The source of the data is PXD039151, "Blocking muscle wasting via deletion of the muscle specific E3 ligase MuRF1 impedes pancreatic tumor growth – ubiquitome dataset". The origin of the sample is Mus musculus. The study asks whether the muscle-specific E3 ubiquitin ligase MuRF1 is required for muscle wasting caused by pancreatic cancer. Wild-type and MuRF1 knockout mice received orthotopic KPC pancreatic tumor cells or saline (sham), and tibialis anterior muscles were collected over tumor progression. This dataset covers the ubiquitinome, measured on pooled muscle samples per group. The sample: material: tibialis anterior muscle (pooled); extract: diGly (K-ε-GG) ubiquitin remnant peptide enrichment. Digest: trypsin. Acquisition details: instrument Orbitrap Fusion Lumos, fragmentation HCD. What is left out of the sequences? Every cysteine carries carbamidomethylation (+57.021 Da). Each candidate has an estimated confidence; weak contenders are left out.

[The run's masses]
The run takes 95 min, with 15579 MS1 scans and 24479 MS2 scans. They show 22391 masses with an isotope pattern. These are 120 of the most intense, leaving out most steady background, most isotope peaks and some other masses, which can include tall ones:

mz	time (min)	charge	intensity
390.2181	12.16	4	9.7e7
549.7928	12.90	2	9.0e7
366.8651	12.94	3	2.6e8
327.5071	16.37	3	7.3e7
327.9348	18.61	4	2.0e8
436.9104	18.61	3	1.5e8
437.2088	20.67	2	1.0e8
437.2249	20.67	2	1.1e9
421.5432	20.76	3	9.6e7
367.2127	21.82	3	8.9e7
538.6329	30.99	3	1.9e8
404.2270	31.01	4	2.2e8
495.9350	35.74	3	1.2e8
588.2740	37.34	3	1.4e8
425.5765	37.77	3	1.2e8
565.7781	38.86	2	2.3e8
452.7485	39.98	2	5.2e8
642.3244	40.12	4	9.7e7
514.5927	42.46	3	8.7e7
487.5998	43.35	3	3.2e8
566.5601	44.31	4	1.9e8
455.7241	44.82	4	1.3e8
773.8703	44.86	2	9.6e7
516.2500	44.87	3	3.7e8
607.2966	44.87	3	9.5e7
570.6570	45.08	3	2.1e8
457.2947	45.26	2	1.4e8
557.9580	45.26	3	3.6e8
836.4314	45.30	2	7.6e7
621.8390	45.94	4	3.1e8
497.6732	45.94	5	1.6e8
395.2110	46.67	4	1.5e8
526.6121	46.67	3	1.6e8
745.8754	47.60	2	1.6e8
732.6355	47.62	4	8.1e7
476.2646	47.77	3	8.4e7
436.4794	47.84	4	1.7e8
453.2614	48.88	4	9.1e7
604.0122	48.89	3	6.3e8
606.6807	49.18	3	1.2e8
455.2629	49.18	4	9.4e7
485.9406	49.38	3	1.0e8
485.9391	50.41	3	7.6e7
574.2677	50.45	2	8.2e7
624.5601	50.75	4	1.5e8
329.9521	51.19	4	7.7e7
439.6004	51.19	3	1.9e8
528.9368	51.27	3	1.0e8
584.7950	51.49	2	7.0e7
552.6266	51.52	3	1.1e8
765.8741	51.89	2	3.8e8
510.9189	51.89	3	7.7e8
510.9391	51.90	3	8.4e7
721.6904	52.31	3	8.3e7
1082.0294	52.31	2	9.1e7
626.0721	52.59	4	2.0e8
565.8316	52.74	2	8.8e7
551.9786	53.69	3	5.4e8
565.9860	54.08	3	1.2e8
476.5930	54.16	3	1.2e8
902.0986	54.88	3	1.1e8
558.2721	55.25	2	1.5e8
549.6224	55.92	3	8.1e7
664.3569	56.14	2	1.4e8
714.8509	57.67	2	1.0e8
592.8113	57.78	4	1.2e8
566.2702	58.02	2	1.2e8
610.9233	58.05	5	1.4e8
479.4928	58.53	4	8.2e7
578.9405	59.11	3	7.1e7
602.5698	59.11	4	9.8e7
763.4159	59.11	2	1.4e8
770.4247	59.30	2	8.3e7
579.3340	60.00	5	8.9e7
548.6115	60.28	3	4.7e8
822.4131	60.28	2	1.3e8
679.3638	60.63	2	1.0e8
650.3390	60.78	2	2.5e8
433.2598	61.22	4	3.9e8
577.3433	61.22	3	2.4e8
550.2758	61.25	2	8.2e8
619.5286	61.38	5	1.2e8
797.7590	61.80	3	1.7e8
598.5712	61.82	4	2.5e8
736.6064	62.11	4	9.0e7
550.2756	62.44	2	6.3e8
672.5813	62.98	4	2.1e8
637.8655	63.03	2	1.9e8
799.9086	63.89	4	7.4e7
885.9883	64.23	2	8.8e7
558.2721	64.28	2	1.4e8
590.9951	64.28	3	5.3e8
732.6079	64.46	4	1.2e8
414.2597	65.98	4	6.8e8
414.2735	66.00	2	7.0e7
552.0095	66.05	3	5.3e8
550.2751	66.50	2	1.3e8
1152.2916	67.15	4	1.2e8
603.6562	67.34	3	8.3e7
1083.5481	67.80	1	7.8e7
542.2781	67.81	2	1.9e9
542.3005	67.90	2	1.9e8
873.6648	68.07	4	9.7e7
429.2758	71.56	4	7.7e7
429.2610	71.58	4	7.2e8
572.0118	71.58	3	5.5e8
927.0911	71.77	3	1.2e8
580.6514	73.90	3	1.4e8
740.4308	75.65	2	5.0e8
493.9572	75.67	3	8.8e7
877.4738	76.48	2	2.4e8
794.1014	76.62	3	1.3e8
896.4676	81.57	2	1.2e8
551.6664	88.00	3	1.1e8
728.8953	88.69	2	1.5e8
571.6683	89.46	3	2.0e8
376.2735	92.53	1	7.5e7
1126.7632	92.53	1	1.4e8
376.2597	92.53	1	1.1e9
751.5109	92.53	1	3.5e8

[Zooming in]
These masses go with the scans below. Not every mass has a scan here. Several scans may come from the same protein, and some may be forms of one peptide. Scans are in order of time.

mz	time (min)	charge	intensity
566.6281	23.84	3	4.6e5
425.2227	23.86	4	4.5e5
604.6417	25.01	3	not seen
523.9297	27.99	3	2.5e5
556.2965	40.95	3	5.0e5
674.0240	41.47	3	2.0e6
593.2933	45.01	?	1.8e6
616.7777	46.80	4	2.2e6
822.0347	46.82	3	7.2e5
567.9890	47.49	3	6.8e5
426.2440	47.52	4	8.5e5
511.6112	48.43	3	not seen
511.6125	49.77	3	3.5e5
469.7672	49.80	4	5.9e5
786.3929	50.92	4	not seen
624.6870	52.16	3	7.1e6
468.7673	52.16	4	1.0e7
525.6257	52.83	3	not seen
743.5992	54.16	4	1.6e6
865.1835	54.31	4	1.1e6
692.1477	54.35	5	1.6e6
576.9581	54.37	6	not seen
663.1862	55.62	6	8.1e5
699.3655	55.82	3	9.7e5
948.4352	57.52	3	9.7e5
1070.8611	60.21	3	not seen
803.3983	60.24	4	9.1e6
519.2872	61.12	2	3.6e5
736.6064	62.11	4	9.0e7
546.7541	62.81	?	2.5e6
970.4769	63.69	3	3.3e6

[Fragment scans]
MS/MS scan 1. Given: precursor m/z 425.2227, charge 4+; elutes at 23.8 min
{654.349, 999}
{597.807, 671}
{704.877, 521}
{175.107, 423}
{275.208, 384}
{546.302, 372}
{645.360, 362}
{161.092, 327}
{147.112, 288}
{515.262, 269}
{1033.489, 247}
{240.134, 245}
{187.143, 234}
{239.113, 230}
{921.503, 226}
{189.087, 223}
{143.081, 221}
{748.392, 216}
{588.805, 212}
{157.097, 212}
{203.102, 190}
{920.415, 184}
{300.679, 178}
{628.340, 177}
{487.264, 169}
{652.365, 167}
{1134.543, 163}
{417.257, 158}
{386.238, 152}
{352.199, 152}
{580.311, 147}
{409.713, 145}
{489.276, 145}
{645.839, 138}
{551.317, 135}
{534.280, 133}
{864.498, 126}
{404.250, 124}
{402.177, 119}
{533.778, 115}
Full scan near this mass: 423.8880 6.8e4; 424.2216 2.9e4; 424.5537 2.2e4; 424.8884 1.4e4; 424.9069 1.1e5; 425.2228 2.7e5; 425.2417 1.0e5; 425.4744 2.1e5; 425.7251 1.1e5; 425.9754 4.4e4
Fragment matches: 147.11 y1; 275.21 y2; 404.25 y3; 551.32 y4; 652.37 y5; 533.78 y8++; 597.81 y9++; 654.35 y10++; 704.88 y11++; 748.39 y12++; 203.10 b2; 386.24 y3-H2O; 588.81 y9-H2O++; 645.84 y10-NH3++; 175.11 a2; 161.09 TS-CO internal; 189.09 TS internal; 534.28 y8++ iso1
Sequences that fit:
  TTSTLQREETFEKK (99%)

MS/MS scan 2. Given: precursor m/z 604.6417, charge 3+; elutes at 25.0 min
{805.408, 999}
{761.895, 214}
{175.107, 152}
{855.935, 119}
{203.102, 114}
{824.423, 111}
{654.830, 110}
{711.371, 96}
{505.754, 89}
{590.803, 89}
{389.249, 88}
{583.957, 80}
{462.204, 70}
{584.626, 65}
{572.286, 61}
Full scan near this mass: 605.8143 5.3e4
Against scan 1, the neutral mass is about 114.04 Da heavier. Recurring here: that scan's b2. Moved by the same mass, divided by the ion's charge: that scan's y2 to 389.25, y8++ to 590.80, y9++ to 654.83, y10++ to 711.37, y11++ to 761.90.
Fragment matches: 389.25 y2; 590.80 y8++; 654.83 y9++; 711.37 y10++; 761.90 y11++; 805.41 y12++; 855.94 y13++; 203.10 b2; 175.11 a2
Sequences that fit:
  TTSTLQREETFEK[GG]K (95%)

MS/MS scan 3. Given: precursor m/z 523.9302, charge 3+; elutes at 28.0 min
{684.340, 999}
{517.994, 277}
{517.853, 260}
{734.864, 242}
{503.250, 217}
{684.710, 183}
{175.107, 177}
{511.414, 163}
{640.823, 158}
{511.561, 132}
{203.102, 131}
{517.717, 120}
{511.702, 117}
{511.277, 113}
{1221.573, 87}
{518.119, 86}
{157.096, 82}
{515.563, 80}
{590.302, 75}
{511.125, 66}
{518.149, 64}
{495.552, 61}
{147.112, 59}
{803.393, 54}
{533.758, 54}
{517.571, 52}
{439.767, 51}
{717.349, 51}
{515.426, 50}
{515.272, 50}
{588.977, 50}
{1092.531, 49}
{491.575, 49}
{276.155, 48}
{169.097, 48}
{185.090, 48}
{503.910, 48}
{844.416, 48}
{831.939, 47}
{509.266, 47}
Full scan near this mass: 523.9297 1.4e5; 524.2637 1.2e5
Against scan 1, the neutral mass is about 128.09 Da lighter. Shared peaks include that scan's b2 and y1. Moved by the same mass, divided by the ion's charge: scan 1's y3 to 276.16 (y2 here), y9++ to 533.76 (y8++ here), y10++ to 590.30 (y9++ here), y11++ to 640.82 (y10++ here), y12++ to 684.34 (y11++ here).
Fragment matches: 147.11 y1; 276.16 y2; 533.76 y8++; 590.30 y9++; 640.82 y10++; 684.34 y11++; 734.86 y12++; 203.10 b2; 185.09 b2-H2O; 175.11 a2
Sequences that fit:
  TTSTLQREETFEK (99%)

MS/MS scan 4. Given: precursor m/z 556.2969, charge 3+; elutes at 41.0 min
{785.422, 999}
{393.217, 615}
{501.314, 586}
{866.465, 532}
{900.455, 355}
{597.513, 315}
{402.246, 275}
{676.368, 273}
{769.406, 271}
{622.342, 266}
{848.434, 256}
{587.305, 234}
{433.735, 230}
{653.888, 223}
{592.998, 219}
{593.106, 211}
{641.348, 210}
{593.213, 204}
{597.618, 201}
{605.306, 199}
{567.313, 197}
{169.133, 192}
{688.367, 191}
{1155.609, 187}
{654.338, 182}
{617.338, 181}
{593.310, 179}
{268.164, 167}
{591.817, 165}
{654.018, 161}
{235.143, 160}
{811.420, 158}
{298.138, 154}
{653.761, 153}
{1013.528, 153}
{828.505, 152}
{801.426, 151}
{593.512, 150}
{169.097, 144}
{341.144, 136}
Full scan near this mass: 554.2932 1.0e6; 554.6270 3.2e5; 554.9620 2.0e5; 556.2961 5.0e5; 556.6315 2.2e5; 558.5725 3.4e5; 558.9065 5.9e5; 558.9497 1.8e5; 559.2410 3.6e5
Fragment matches: 617.34 y4; 688.37 y5; 785.42 y6; 393.22 y6++; 900.46 y7; 1013.53 y8; 1155.61 y10; 676.37 y12++; 654.34 b7; 169.10 b2-H2O; 298.14 b3-H2O; 268.16 PVA internal; 567.31 PVAALD internal
Sequences that fit:
  VSEPVAALDPAEK[GG]AR (99%)

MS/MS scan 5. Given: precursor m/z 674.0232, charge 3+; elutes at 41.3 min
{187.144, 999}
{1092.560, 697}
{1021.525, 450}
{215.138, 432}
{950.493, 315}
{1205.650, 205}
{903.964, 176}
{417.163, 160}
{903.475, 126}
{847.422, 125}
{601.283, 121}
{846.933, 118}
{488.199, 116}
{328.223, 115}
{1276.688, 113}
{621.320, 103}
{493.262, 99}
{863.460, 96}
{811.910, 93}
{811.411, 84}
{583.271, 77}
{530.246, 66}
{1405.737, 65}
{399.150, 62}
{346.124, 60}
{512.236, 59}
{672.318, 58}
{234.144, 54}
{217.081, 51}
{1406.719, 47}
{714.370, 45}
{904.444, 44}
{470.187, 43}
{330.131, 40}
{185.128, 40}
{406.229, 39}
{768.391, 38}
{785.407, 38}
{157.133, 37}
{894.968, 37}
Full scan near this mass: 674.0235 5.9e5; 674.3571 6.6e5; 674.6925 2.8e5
Fragment matches: 234.14 y2; 406.23 y4; 493.26 y5; 621.32 y6; 863.46 y7; 950.49 y8; 1021.53 y9; 1092.56 y10; 1205.65 y11; 1276.69 y12; 1405.74 y13; 811.41 y15++; 846.93 y16++; 903.48 y17++; 215.14 b2; 328.22 b3; 894.97 y17-NH3++; 187.14 a2; 157.13 LA-CO internal; 185.13 LA internal; 217.08 SE internal; 330.13 EEA internal; 346.12 SEE internal; 417.16 ASEE internal; 811.91 y15++ iso1
Sequences that fit:
  TLLASEEAIAASK[GG]QSTASK (99%)

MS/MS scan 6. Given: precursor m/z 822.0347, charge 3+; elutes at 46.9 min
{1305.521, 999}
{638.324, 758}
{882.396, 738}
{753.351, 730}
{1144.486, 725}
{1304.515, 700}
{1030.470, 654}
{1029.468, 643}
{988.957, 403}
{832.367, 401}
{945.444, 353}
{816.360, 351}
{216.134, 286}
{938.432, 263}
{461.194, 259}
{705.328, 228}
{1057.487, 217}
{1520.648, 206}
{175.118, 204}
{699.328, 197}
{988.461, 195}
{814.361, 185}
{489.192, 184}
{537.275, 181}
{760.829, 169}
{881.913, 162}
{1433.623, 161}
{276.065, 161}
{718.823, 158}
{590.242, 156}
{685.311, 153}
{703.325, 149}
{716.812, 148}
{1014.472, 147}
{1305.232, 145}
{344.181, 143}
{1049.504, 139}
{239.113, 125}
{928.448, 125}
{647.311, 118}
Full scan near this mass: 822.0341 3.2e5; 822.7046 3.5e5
Fragment matches: 175.12 y1; 537.28 y4; 638.32 y5; 753.35 y6; 882.40 y7; 1029.47 y8; 1144.49 y9; 1304.52 y10; 716.81 y11++; 988.46 y16++; 489.19 b4; 590.24 b5; 703.33 b6; 832.37 b7; 945.44 b8; 685.31 b6-H2O; 814.36 b7-H2O; 1014.47 b9-H2O; 461.19 a4; 816.36 precursor-NH3+++; 216.13 SK internal; 239.11 HT internal; 276.07 CD internal; 344.18 TLE internal; 988.96 y16++ iso1; 1030.47 y8 iso1; 1305.52 y10 iso1
Sequences that fit:
  YGMHTLEISKCDFEDTAQYR (99%)

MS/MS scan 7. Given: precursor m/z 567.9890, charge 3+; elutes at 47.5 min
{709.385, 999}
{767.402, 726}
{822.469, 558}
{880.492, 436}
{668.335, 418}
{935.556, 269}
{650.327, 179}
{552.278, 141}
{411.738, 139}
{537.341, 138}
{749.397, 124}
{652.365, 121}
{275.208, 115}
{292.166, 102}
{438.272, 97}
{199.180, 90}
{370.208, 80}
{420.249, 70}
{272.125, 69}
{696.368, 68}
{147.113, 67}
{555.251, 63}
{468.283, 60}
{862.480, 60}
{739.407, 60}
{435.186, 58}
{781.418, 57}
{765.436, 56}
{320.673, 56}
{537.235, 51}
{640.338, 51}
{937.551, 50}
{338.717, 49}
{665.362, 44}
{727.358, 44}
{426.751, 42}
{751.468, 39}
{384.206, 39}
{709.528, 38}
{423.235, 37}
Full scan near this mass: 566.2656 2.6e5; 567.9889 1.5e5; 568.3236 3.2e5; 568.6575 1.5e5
Fragment matches: 147.11 y1; 275.21 y2; 438.27 y3; 537.34 y4; 652.37 y5; 709.39 y6; 822.47 y7; 411.74 y7++; 935.56 y8; 468.28 y8++; 765.44 y14++; 555.25 b6; 668.34 b7; 767.40 b8; 384.21 b8++; 880.49 b9; 537.24 b6-H2O; 650.33 b7-H2O; 749.40 b8-H2O; 862.48 b9-H2O; 640.34 a7; 739.41 a8; 272.13 GDV internal; 292.17 YK internal; 435.19 GDVY internal
Sequences that fit:
  ATGHSTLVLIGDVYKK (99%)

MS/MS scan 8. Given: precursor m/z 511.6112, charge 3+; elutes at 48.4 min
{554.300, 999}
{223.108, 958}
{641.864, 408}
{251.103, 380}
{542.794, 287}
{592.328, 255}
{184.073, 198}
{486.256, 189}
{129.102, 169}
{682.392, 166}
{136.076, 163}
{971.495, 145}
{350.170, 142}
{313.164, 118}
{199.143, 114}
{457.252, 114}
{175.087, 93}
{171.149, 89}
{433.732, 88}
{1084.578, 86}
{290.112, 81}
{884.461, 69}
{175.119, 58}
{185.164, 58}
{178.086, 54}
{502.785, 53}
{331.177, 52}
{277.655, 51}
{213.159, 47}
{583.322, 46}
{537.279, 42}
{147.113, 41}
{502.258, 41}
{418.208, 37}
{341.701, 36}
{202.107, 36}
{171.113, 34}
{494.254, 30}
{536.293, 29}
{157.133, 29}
Fragment matches: 175.12 y1; 457.25 y4; 554.30 y5; 277.66 y5++; 682.39 y6; 341.70 y6++; 884.46 y7; 971.50 y8; 486.26 y8++; 1084.58 y9; 542.79 y9++; 592.33 y10++; 641.86 y11++; 251.10 b2; 350.17 b3; 537.28 y5-NH3; 583.32 y10-H2O++; 223.11 a2; 171.15 VV-CO internal; 185.16 VL-CO internal; 199.14 VV internal; 213.16 VL internal; 290.11 SW[Oxidation] internal; 331.18 W[Oxidation]K internal; 418.21 SW[Oxidation]K internal; 136.08 Imm-Y
Sequences that fit:
  SYVVLSW[Oxidation]KPPGQR (90%)

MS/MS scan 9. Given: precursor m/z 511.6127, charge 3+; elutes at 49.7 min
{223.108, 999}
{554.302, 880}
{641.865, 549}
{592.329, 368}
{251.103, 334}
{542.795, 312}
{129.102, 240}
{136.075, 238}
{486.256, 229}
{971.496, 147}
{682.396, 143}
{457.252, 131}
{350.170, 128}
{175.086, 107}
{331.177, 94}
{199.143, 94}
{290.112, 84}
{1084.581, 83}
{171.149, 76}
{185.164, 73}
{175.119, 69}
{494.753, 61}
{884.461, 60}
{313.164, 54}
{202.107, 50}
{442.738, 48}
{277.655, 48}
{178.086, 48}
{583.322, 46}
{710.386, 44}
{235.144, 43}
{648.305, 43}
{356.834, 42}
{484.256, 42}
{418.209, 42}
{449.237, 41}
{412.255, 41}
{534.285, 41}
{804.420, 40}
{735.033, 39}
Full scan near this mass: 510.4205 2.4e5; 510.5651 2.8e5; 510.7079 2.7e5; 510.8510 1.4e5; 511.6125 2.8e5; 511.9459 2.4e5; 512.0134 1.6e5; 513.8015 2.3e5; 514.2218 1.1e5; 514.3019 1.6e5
The same precursor as scan 8. Shared peaks include scan 8's y6, y7, y8, y8++, y9, y9++, y10++ and y11++.
Fragment matches: 175.12 y1; 457.25 y4; 554.30 y5; 277.66 y5++; 682.40 y6; 884.46 y7; 442.74 y7++; 971.50 y8; 486.26 y8++; 1084.58 y9; 542.80 y9++; 592.33 y10++; 641.87 y11++; 251.10 b2; 350.17 b3; 449.24 b4; 534.29 y9-NH3++; 583.32 y10-H2O++; 223.11 a2; 171.15 VV-CO internal; 199.14 VV internal; 290.11 SW[Oxidation] internal; 331.18 W[Oxidation]K internal; 418.21 SW[Oxidation]K internal; 136.08 Imm-Y
Sequences that fit:
  SYVVLSW[Oxidation]KPPGQR (90%)

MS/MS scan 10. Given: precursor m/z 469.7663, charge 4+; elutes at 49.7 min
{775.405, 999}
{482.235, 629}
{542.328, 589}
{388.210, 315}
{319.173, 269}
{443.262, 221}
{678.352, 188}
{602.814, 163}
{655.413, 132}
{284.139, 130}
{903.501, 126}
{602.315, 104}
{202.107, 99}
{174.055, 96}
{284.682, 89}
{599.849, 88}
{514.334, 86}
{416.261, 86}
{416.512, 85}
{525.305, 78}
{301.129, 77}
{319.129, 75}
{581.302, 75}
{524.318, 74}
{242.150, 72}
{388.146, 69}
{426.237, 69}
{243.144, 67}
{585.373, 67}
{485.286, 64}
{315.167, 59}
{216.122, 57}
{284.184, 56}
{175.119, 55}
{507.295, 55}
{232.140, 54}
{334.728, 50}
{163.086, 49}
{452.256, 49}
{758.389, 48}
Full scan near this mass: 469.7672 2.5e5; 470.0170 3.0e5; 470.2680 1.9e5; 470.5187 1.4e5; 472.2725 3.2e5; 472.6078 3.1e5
Fragment matches: 175.12 y1; 232.14 y2; 319.17 y3; 482.24 y4; 581.30 y5; 678.35 y6; 775.41 y7; 388.21 y7++; 903.50 y8; 452.26 y8++; 243.14 b2; 443.26 b4; 542.33 b5; 655.41 b6; 599.85 b10++; 758.39 y7-NH3; 602.32 y10-H2O++; 602.81 y10-NH3++; 426.24 b4-NH3; 524.32 b5-H2O; 525.31 b5-NH3; 514.33 a5; 242.15 LQ internal; 315.17 NSL internal
Sequences that fit:
  KNSLVLQW[Trp->Kynurenin]KPPVYSGR (90%)

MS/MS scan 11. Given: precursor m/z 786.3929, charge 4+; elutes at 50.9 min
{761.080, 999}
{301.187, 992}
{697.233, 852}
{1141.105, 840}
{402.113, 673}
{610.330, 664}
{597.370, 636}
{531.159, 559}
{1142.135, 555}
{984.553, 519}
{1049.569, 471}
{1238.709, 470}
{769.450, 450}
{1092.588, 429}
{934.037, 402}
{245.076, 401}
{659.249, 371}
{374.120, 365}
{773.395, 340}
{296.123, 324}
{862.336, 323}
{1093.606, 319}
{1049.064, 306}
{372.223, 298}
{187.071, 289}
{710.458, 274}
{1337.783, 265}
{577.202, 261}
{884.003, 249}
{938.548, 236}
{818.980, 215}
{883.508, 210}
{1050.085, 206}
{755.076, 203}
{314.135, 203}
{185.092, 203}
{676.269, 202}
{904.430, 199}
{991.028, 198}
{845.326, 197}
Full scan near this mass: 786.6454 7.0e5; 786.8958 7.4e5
Fragment matches: 301.19 y3; 372.22 y4; 597.37 y6; 710.46 y7; 1238.71 y12; 1337.78 y13; 769.45 y15++; 818.98 y16++; 883.51 y17++; 934.04 y18++; 984.55 y19++; 1049.06 y20++; 1092.59 y21++; 1141.11 y22++; 761.08 y22+++; 577.20 b6; 676.27 b7; 862.34 b9; 659.25 b7-NH3; 185.09 PS internal; 187.07 GE internal; 296.12 EPS-H2O internal; 314.14 EPS internal; 884.00 y17++ iso1; 1049.57 y20++ iso1
Sequences that fit:
  CSNSAGVGEPSETTEVTVVGDKLDIPKAPGK (99%)

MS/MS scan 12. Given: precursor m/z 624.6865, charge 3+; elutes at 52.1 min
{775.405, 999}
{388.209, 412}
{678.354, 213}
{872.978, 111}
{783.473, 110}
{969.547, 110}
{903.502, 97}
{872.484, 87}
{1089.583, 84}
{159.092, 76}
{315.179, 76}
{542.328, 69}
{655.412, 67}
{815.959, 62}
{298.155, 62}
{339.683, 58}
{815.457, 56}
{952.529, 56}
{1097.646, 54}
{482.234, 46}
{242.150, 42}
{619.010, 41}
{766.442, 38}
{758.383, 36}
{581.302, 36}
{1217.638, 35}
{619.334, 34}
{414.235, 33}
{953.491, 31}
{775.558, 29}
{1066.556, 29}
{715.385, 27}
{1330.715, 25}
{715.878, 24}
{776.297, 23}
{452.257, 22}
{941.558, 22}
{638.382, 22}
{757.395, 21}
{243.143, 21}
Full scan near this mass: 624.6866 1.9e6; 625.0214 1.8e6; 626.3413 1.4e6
Relative to scan 10, this peptide measures about 4.00 Da lighter. Recurring here: scan 10's b6, y4, y5, y6, y7, y7++, y8 and y8++.
Fragment matches: 482.23 y4; 581.30 y5; 678.35 y6; 339.68 y6++; 775.41 y7; 388.21 y7++; 903.50 y8; 452.26 y8++; 1089.58 y9; 1217.64 y10; 1330.72 y11; 815.46 y14++; 872.48 y15++; 243.14 b2; 542.33 b5; 655.41 b6; 783.47 b7; 969.55 b8; 1097.65 b9; 757.40 y7-H2O; 758.38 y7-NH3; 638.38 b6-NH3; 766.44 b7-NH3; 952.53 b8-NH3; 941.56 a8; 619.01 precursor-NH3+++; 242.15 LQ internal; 315.18 WK internal; 414.24 NSLV internal; 159.09 Imm-W; 815.96 y14++ iso1; 872.98 y15++ iso1
Sequences that fit:
  KNSLVLQWKPPVYSGR (99%)

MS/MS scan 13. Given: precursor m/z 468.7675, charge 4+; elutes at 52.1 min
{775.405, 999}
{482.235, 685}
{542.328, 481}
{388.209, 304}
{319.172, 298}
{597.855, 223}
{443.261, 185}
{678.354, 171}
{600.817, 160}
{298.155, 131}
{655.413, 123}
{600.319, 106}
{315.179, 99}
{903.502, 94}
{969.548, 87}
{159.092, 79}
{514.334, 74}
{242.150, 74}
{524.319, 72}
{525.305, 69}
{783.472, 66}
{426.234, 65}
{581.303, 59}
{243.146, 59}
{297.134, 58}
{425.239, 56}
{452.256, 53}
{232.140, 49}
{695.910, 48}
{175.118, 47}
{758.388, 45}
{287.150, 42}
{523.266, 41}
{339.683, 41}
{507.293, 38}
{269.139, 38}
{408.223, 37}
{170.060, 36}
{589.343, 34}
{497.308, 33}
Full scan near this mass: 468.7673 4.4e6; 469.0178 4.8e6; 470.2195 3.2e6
Same neutral mass as scan 12, at another charge and at about the same time. Recurring here: scan 12's y4, y5, y6, y6++, y7, y7++, y8 and y8++.
Fragment matches: 175.12 y1; 232.14 y2; 319.17 y3; 482.24 y4; 581.30 y5; 678.35 y6; 339.68 y6++; 775.41 y7; 388.21 y7++; 903.50 y8; 452.26 y8++; 243.15 b2; 443.26 b4; 542.33 b5; 655.41 b6; 783.47 b7; 969.55 b8; 597.86 b10++; 695.91 b12++; 758.39 y7-NH3; 600.32 y10-H2O++; 600.82 y10-NH3++; 426.23 b4-NH3; 524.32 b5-H2O; 525.31 b5-NH3; 589.34 b10-NH3++; 514.33 a5; 242.15 LQ internal; 315.18 WK internal; 159.09 Imm-W
Sequences that fit:
  KNSLVLQWKPPVYSGR (99%)

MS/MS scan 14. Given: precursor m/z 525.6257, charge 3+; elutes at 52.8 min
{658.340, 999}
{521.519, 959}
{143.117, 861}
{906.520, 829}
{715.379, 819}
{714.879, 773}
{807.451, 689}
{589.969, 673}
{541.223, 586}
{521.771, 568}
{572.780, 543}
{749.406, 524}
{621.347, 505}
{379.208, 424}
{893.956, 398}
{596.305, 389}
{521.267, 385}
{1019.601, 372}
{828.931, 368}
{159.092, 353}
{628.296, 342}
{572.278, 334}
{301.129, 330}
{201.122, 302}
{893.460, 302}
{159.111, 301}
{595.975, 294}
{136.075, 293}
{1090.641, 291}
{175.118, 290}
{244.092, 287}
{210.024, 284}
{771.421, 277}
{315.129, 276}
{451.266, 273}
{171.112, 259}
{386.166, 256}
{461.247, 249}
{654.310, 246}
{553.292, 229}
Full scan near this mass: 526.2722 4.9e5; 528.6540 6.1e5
Fragment matches: 175.12 y1; 451.27 y3; 807.45 y5; 906.52 y6; 1019.60 y7; 1090.64 y8; 171.11 b2; 143.12 a2; 315.13 NEA internal; 386.17 NEAA internal; 136.08 Imm-Y
Sequences that fit:
  GLNEAAIVNK[GG]YLR (99%)

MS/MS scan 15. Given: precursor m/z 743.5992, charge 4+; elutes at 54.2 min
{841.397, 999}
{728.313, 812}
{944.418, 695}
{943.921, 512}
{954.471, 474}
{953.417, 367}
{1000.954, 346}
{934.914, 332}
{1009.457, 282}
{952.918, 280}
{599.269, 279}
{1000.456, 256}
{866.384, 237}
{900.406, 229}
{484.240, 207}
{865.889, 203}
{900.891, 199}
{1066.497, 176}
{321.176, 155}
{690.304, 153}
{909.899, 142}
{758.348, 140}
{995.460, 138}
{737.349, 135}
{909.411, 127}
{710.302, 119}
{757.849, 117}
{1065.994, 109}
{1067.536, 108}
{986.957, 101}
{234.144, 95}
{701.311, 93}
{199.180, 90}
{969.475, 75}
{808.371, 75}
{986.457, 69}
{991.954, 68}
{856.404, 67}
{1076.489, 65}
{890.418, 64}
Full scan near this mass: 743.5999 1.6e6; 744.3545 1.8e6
Fragment matches: 234.14 y2; 321.18 y3; 484.24 y4; 599.27 y5; 728.31 y6; 841.40 y7; 954.47 y8; 737.35 b7; 900.41 b8; 701.31 b13++; 757.85 b14++; 808.37 b15++; 865.89 b16++; 909.41 b17++; 952.92 b18++; 1009.46 b19++; 1065.99 b20++; 710.30 y6-H2O; 900.89 b17-NH3++; 943.92 b18-H2O++; 944.42 b18-NH3++; 1000.46 b19-H2O++; 1000.95 b19-NH3++; 758.35 b14++ iso1; 866.38 b16++ iso1; 953.42 b18++ iso1; 1066.50 b20++ iso1
Sequences that fit:
  KTASAYDYGYSHGLTDSSLLLEDYSSK (99%)

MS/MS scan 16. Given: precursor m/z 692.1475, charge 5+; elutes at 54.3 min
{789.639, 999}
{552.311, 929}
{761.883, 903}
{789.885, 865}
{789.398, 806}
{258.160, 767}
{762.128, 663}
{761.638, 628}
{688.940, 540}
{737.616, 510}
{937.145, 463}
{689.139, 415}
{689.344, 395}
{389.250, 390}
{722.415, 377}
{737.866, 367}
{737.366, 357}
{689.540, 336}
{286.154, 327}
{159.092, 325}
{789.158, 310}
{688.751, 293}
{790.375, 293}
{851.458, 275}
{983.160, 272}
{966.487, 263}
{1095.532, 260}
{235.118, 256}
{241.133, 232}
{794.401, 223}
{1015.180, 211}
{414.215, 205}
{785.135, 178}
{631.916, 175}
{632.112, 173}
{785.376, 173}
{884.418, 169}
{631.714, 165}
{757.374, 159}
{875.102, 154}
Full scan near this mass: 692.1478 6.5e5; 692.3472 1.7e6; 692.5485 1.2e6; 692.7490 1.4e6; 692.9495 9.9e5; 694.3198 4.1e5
Fragment matches: 389.25 y3; 552.31 y4; 722.42 y6; 851.46 y7; 966.49 y8; 1095.53 y9; 794.40 y13++; 875.10 y23+++; 937.15 y24+++; 1015.18 y26+++; 286.15 b2; 414.22 b3; 258.16 a2; 688.75 precursor-NH3^5; 159.09 Imm-W
Sequences that fit:
  WVQPHWSGDRATLTFSHLNKEDEGLYTIR (90%)

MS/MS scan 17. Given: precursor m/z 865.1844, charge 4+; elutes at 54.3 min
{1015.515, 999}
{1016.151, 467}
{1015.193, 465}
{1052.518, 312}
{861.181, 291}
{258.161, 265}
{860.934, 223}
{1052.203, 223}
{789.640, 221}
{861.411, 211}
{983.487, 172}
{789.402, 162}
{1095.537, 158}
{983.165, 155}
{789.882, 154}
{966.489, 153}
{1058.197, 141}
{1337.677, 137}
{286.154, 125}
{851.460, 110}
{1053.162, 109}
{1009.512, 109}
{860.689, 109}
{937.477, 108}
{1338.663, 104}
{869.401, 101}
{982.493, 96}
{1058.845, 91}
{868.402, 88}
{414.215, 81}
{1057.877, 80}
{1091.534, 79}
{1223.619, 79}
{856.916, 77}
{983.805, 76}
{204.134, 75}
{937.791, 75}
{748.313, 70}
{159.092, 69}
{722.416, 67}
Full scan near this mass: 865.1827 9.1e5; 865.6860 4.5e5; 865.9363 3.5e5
Fragment matches: 722.42 y6; 851.46 y7; 966.49 y8; 1095.54 y9; 1223.62 y10; 1337.68 y11; 1057.88 y27+++; 286.15 b2; 414.22 b3; 1009.51 y17-H2O++; 258.16 a2; 860.69 precursor-NH3++++; 159.09 Imm-W; 860.93 precursor-NH3++++ iso1; 861.18 precursor-NH3++++ iso2
Sequences that fit:
  WVQPHWSGDRATLTFSHLNKEDEGLYTIR picked at isotope +1 (90%)

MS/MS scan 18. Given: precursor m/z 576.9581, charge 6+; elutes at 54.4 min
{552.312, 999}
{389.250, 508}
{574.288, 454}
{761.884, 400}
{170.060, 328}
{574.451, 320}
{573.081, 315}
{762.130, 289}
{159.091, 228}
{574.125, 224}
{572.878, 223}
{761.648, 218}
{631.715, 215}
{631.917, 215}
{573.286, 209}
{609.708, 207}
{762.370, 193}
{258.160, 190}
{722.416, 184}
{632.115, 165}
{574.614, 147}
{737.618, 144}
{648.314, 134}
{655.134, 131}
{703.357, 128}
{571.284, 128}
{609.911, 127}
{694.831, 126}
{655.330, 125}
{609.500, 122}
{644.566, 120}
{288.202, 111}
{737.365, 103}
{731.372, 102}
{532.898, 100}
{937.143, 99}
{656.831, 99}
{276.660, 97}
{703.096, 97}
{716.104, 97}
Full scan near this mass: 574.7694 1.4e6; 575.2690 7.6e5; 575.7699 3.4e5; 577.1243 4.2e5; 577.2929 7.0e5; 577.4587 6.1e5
The same neutral mass as scan 16, in a different charge state and at about the same time. Shared peaks include that scan's y3, y4 and y6.
Fragment matches: 288.20 y2; 389.25 y3; 552.31 y4; 276.66 y4++; 722.42 y6; 258.16 a2; 159.09 Imm-W
Sequences that fit:
  WVQPHWSGDRATLTFSHLNKEDEGLYTIR (60%)

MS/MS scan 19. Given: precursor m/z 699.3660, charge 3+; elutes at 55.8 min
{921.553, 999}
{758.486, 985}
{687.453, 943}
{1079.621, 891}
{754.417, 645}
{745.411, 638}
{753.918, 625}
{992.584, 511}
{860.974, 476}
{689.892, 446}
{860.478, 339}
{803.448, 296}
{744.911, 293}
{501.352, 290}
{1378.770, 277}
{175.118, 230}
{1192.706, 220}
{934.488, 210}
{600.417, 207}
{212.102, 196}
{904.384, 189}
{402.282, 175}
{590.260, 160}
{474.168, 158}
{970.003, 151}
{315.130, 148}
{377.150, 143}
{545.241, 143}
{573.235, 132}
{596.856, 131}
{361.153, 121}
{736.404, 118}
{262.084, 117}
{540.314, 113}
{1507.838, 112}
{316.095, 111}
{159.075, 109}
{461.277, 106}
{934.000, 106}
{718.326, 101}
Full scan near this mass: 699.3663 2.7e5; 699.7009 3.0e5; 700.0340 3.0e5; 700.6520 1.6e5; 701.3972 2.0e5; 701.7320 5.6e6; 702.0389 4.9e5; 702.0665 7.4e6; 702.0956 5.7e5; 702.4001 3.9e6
Fragment matches: 175.12 y1; 402.28 y3; 501.35 y4; 600.42 y5; 687.45 y6; 758.49 y7; 921.55 y8; 461.28 y8++; 992.58 y9; 1079.62 y10; 540.31 y10++; 1192.71 y11; 596.86 y11++; 1378.77 y13; 689.89 y13++; 753.92 y14++; 803.45 y15++; 860.48 y16++; 934.00 y17++; 159.08 b2; 377.15 b4; 590.26 b6; 718.33 b7; 904.38 b9; 744.91 y14-H2O++; 745.41 y14-NH3++; 212.10 b3-H2O; 474.17 b5-NH3; 573.24 b6-NH3; 262.08 M[Oxidation]N internal; 315.13 QGE internal; 361.15 M[Oxidation]NV internal; 754.42 y14++ iso1; 860.97 y16++ iso1
Sequences that fit:
  ASAM[Oxidation]NVQGELSAYASVVVKR (99%)

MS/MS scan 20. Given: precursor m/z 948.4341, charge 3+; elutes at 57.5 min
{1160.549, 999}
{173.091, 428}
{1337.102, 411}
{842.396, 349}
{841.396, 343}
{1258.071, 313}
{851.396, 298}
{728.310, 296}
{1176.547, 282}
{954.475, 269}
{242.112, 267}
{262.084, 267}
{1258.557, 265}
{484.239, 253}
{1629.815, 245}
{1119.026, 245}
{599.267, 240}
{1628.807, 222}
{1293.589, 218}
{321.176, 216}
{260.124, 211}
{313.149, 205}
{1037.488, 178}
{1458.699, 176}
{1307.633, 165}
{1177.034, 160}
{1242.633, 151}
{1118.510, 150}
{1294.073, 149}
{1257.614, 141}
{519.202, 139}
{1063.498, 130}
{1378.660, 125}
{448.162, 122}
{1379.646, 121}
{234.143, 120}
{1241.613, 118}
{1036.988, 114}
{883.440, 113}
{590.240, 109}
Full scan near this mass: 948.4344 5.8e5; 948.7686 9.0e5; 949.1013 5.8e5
Compared with scan 15, this peptide measures about 128.09 Da lighter. Recurring here: that scan's y2, y3, y4, y5, y6, y7 and y8.
Fragment matches: 234.14 y2; 321.18 y3; 484.24 y4; 599.27 y5; 728.31 y6; 841.40 y7; 954.48 y8; 1241.61 y11; 173.09 b2; 260.12 b3; 242.11 b3-H2O; 313.15 b4-H2O; 842.40 y7 iso1
Sequences that fit:
  TASAYDYGYSHGLTDSSLLLEDYSSK (90%)

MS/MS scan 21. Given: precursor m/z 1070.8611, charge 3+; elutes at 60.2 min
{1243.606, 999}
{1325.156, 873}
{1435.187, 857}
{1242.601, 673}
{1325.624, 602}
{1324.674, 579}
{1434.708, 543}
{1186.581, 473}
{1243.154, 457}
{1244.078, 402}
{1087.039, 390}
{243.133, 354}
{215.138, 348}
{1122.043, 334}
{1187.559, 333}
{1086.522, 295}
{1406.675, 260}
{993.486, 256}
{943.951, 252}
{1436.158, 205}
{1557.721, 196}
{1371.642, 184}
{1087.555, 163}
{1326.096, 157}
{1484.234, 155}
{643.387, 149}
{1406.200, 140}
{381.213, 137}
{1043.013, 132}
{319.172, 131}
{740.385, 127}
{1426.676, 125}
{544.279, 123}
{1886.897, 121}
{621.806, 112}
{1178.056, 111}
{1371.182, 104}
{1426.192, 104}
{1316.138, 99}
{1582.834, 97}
Fragment matches: 319.17 y3; 643.39 y6; 1242.60 y11; 621.81 y11++; 1371.64 y12; 1557.72 y13; 1886.90 y17; 943.95 y17++; 993.49 y18++; 1043.01 y19++; 1086.52 y20++; 1122.04 y21++; 1186.58 y22++; 1406.20 y25++; 1434.71 y26++; 1484.23 y27++; 243.13 b2; 1178.06 y22-NH3++; 1316.14 y24-NH3++; 1426.19 y26-NH3++; 381.21 b4-H2O; 544.28 b5-H2O; 215.14 a2; 1243.61 y11 iso1
Sequences that fit:
  ELVGYYIEASVVGSGKWEPCNNNPVKGSR picked at isotope +1 (99%)

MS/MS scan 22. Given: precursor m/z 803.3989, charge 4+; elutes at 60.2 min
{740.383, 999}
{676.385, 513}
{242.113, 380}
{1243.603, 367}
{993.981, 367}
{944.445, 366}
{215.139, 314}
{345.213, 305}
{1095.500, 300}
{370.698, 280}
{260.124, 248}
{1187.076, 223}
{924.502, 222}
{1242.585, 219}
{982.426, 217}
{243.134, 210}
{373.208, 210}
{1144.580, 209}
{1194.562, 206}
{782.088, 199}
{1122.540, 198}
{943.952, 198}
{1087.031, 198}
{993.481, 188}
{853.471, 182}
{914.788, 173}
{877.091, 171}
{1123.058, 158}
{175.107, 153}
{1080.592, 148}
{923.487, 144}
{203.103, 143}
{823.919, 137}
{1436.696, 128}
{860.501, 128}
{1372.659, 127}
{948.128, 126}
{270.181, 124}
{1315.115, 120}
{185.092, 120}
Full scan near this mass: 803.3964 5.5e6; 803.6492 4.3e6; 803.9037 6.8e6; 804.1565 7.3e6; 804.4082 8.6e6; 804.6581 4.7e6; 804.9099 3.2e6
Fragment matches: 1243.60 y11; 944.45 y17++; 993.98 y18++; 1087.03 y20++; 1122.54 y21++; 1187.08 y22++; 243.13 b2; 215.14 a2; 270.18 LVG internal
Sequences that fit:
  ELVGYYIEASVVGSGKWEPCNN[Deamidated]NPVKGSR (25%)
  ELVGYYIEASVVGSGKWEPCN[Deamidated]NNPVKGSR (25%)
  ELVGYYIEASVVGSGKWEPCNNN[Deamidated]PVKGSR (20%)

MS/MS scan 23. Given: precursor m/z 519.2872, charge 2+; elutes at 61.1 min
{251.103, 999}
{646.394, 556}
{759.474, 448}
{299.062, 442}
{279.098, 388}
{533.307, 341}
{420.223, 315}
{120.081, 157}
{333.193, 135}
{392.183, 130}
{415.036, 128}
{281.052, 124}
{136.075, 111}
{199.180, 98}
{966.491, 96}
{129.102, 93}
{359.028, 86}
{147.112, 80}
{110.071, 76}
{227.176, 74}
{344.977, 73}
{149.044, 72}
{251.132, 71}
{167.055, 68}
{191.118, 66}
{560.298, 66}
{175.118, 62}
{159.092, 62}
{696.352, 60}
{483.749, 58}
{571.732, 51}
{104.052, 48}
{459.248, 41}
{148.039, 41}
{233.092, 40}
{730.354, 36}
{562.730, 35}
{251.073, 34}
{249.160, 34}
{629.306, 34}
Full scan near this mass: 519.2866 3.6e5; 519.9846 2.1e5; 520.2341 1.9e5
Fragment matches: 147.11 y1; 333.19 y2; 420.22 y3; 533.31 y4; 646.39 y5; 759.47 y6; 279.10 b2; 392.18 b3; 129.10 y1-H2O; 251.10 a2; 199.18 II-CO internal; 227.18 II internal; 136.08 Imm-Y; 159.09 Imm-W
Sequences that fit:
  DYIIISWK (99%)

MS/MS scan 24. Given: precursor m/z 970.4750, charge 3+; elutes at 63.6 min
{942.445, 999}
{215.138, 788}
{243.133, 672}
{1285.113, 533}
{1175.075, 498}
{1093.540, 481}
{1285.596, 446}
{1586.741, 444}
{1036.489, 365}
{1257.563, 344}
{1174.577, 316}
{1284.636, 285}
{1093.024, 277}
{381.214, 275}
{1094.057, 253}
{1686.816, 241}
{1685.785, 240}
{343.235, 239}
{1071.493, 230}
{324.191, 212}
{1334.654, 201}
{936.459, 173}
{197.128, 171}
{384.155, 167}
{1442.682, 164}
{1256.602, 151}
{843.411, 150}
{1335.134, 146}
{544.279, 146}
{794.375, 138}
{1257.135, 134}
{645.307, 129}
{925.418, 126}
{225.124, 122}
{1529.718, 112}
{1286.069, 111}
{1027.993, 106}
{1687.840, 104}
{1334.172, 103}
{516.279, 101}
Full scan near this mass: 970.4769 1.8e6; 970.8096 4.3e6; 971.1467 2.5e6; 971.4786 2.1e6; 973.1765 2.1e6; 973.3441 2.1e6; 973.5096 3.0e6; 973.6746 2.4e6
Fragment matches: 343.24 y3; 942.45 y8; 1071.49 y9; 1257.56 y10; 1442.68 y12; 1529.72 y13; 1586.74 y14; 1685.79 y15; 843.41 y15++; 936.46 y17++; 1036.49 y19++; 1093.02 y20++; 1174.58 y21++; 1284.64 y23++; 1334.17 y24++; 243.13 b2; 925.42 y8-NH3; 1027.99 y19-NH3++; 225.12 b2-H2O; 324.19 b3-H2O; 381.21 b4-H2O; 544.28 b5-H2O; 215.14 a2; 197.13 PV internal; 384.16 GYY internal; 1175.08 y21++ iso1
Sequences that fit:
  ELVGYYIEASVVGSGKWEPCNNNPVK (99%)

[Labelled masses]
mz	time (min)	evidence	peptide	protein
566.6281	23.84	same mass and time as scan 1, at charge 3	TTSTLQREETFEKK	Myom1
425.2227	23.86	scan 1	TTSTLQREETFEKK	Myom1
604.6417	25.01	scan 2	TTSTLQREETFEK[GG]K	Myom1
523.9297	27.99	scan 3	TTSTLQREETFEK	Myom1
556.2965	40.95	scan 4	VSEPVAALDPAEK[GG]AR	Myom1
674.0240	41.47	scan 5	TLLASEEAIAASK[GG]QSTASK	Myom1
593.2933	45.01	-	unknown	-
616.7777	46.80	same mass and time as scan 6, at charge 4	YGMHTLEISKCDFEDTAQYR	Myom1
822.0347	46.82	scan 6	YGMHTLEISKCDFEDTAQYR	Myom1
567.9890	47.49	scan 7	ATGHSTLVLIGDVYKK	Myom1
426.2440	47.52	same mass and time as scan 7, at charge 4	ATGHSTLVLIGDVYKK	Myom1
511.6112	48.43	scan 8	SYVVLSW[Oxidation]KPPGQR	Myom1
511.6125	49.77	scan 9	SYVVLSW[Oxidation]KPPGQR	Myom1
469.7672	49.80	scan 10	KNSLVLQW[Trp->Kynurenin]KPPVYSGR	Myom1
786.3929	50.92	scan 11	CSNSAGVGEPSETTEVTVVGDKLDIPKAPGK	Myom1
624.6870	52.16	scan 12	KNSLVLQWKPPVYSGR	Myom1
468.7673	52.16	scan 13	KNSLVLQWKPPVYSGR	Myom1
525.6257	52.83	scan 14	GLNEAAIVNK[GG]YLR	Myom1
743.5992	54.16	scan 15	KTASAYDYGYSHGLTDSSLLLEDYSSK	Myom1
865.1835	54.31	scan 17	WVQPHWSGDRATLTFSHLNKEDEGLYTIR picked at isotope +1	Myom1
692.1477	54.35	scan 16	WVQPHWSGDRATLTFSHLNKEDEGLYTIR	Myom1
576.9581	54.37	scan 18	WVQPHWSGDRATLTFSHLNKEDEGLYTIR (uncertain)	Myom1, if the peptide is right
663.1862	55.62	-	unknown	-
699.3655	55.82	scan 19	ASAM[Oxidation]NVQGELSAYASVVVKR	Myom1
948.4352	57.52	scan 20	TASAYDYGYSHGLTDSSLLLEDYSSK	Myom1
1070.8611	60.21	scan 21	ELVGYYIEASVVGSGKWEPCNNNPVKGSR picked at isotope +1	Myom1
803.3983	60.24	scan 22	ELVGYYIEASVVGSGKWEPCNN[Deamidated]NPVKGSR (only a guess)	Myom1, if the peptide is right
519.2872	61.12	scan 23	DYIIISWK	Myom1
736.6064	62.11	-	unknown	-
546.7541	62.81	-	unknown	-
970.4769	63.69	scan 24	ELVGYYIEASVVGSGKWEPCNNNPVK	Myom1

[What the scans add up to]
- Scans 1, 2, 3, 4, 5, 6, 7, 8, 9, 10, 11, 12, 13, 14, 15, 16, 17, 19, 20, 21, 23 and 24: 17 peptides of Myomesin-1 (Myom1, Q62234). These scans cover residues 96-122, 181-199, 207-220, 313-352, 435-463, 504-511, 578-592, 632-644, 694-724, 747-775, 1034-1049, 1071-1083 and 1307-1322 of its 1667 residues. Scans 18 and 22 may belong here too.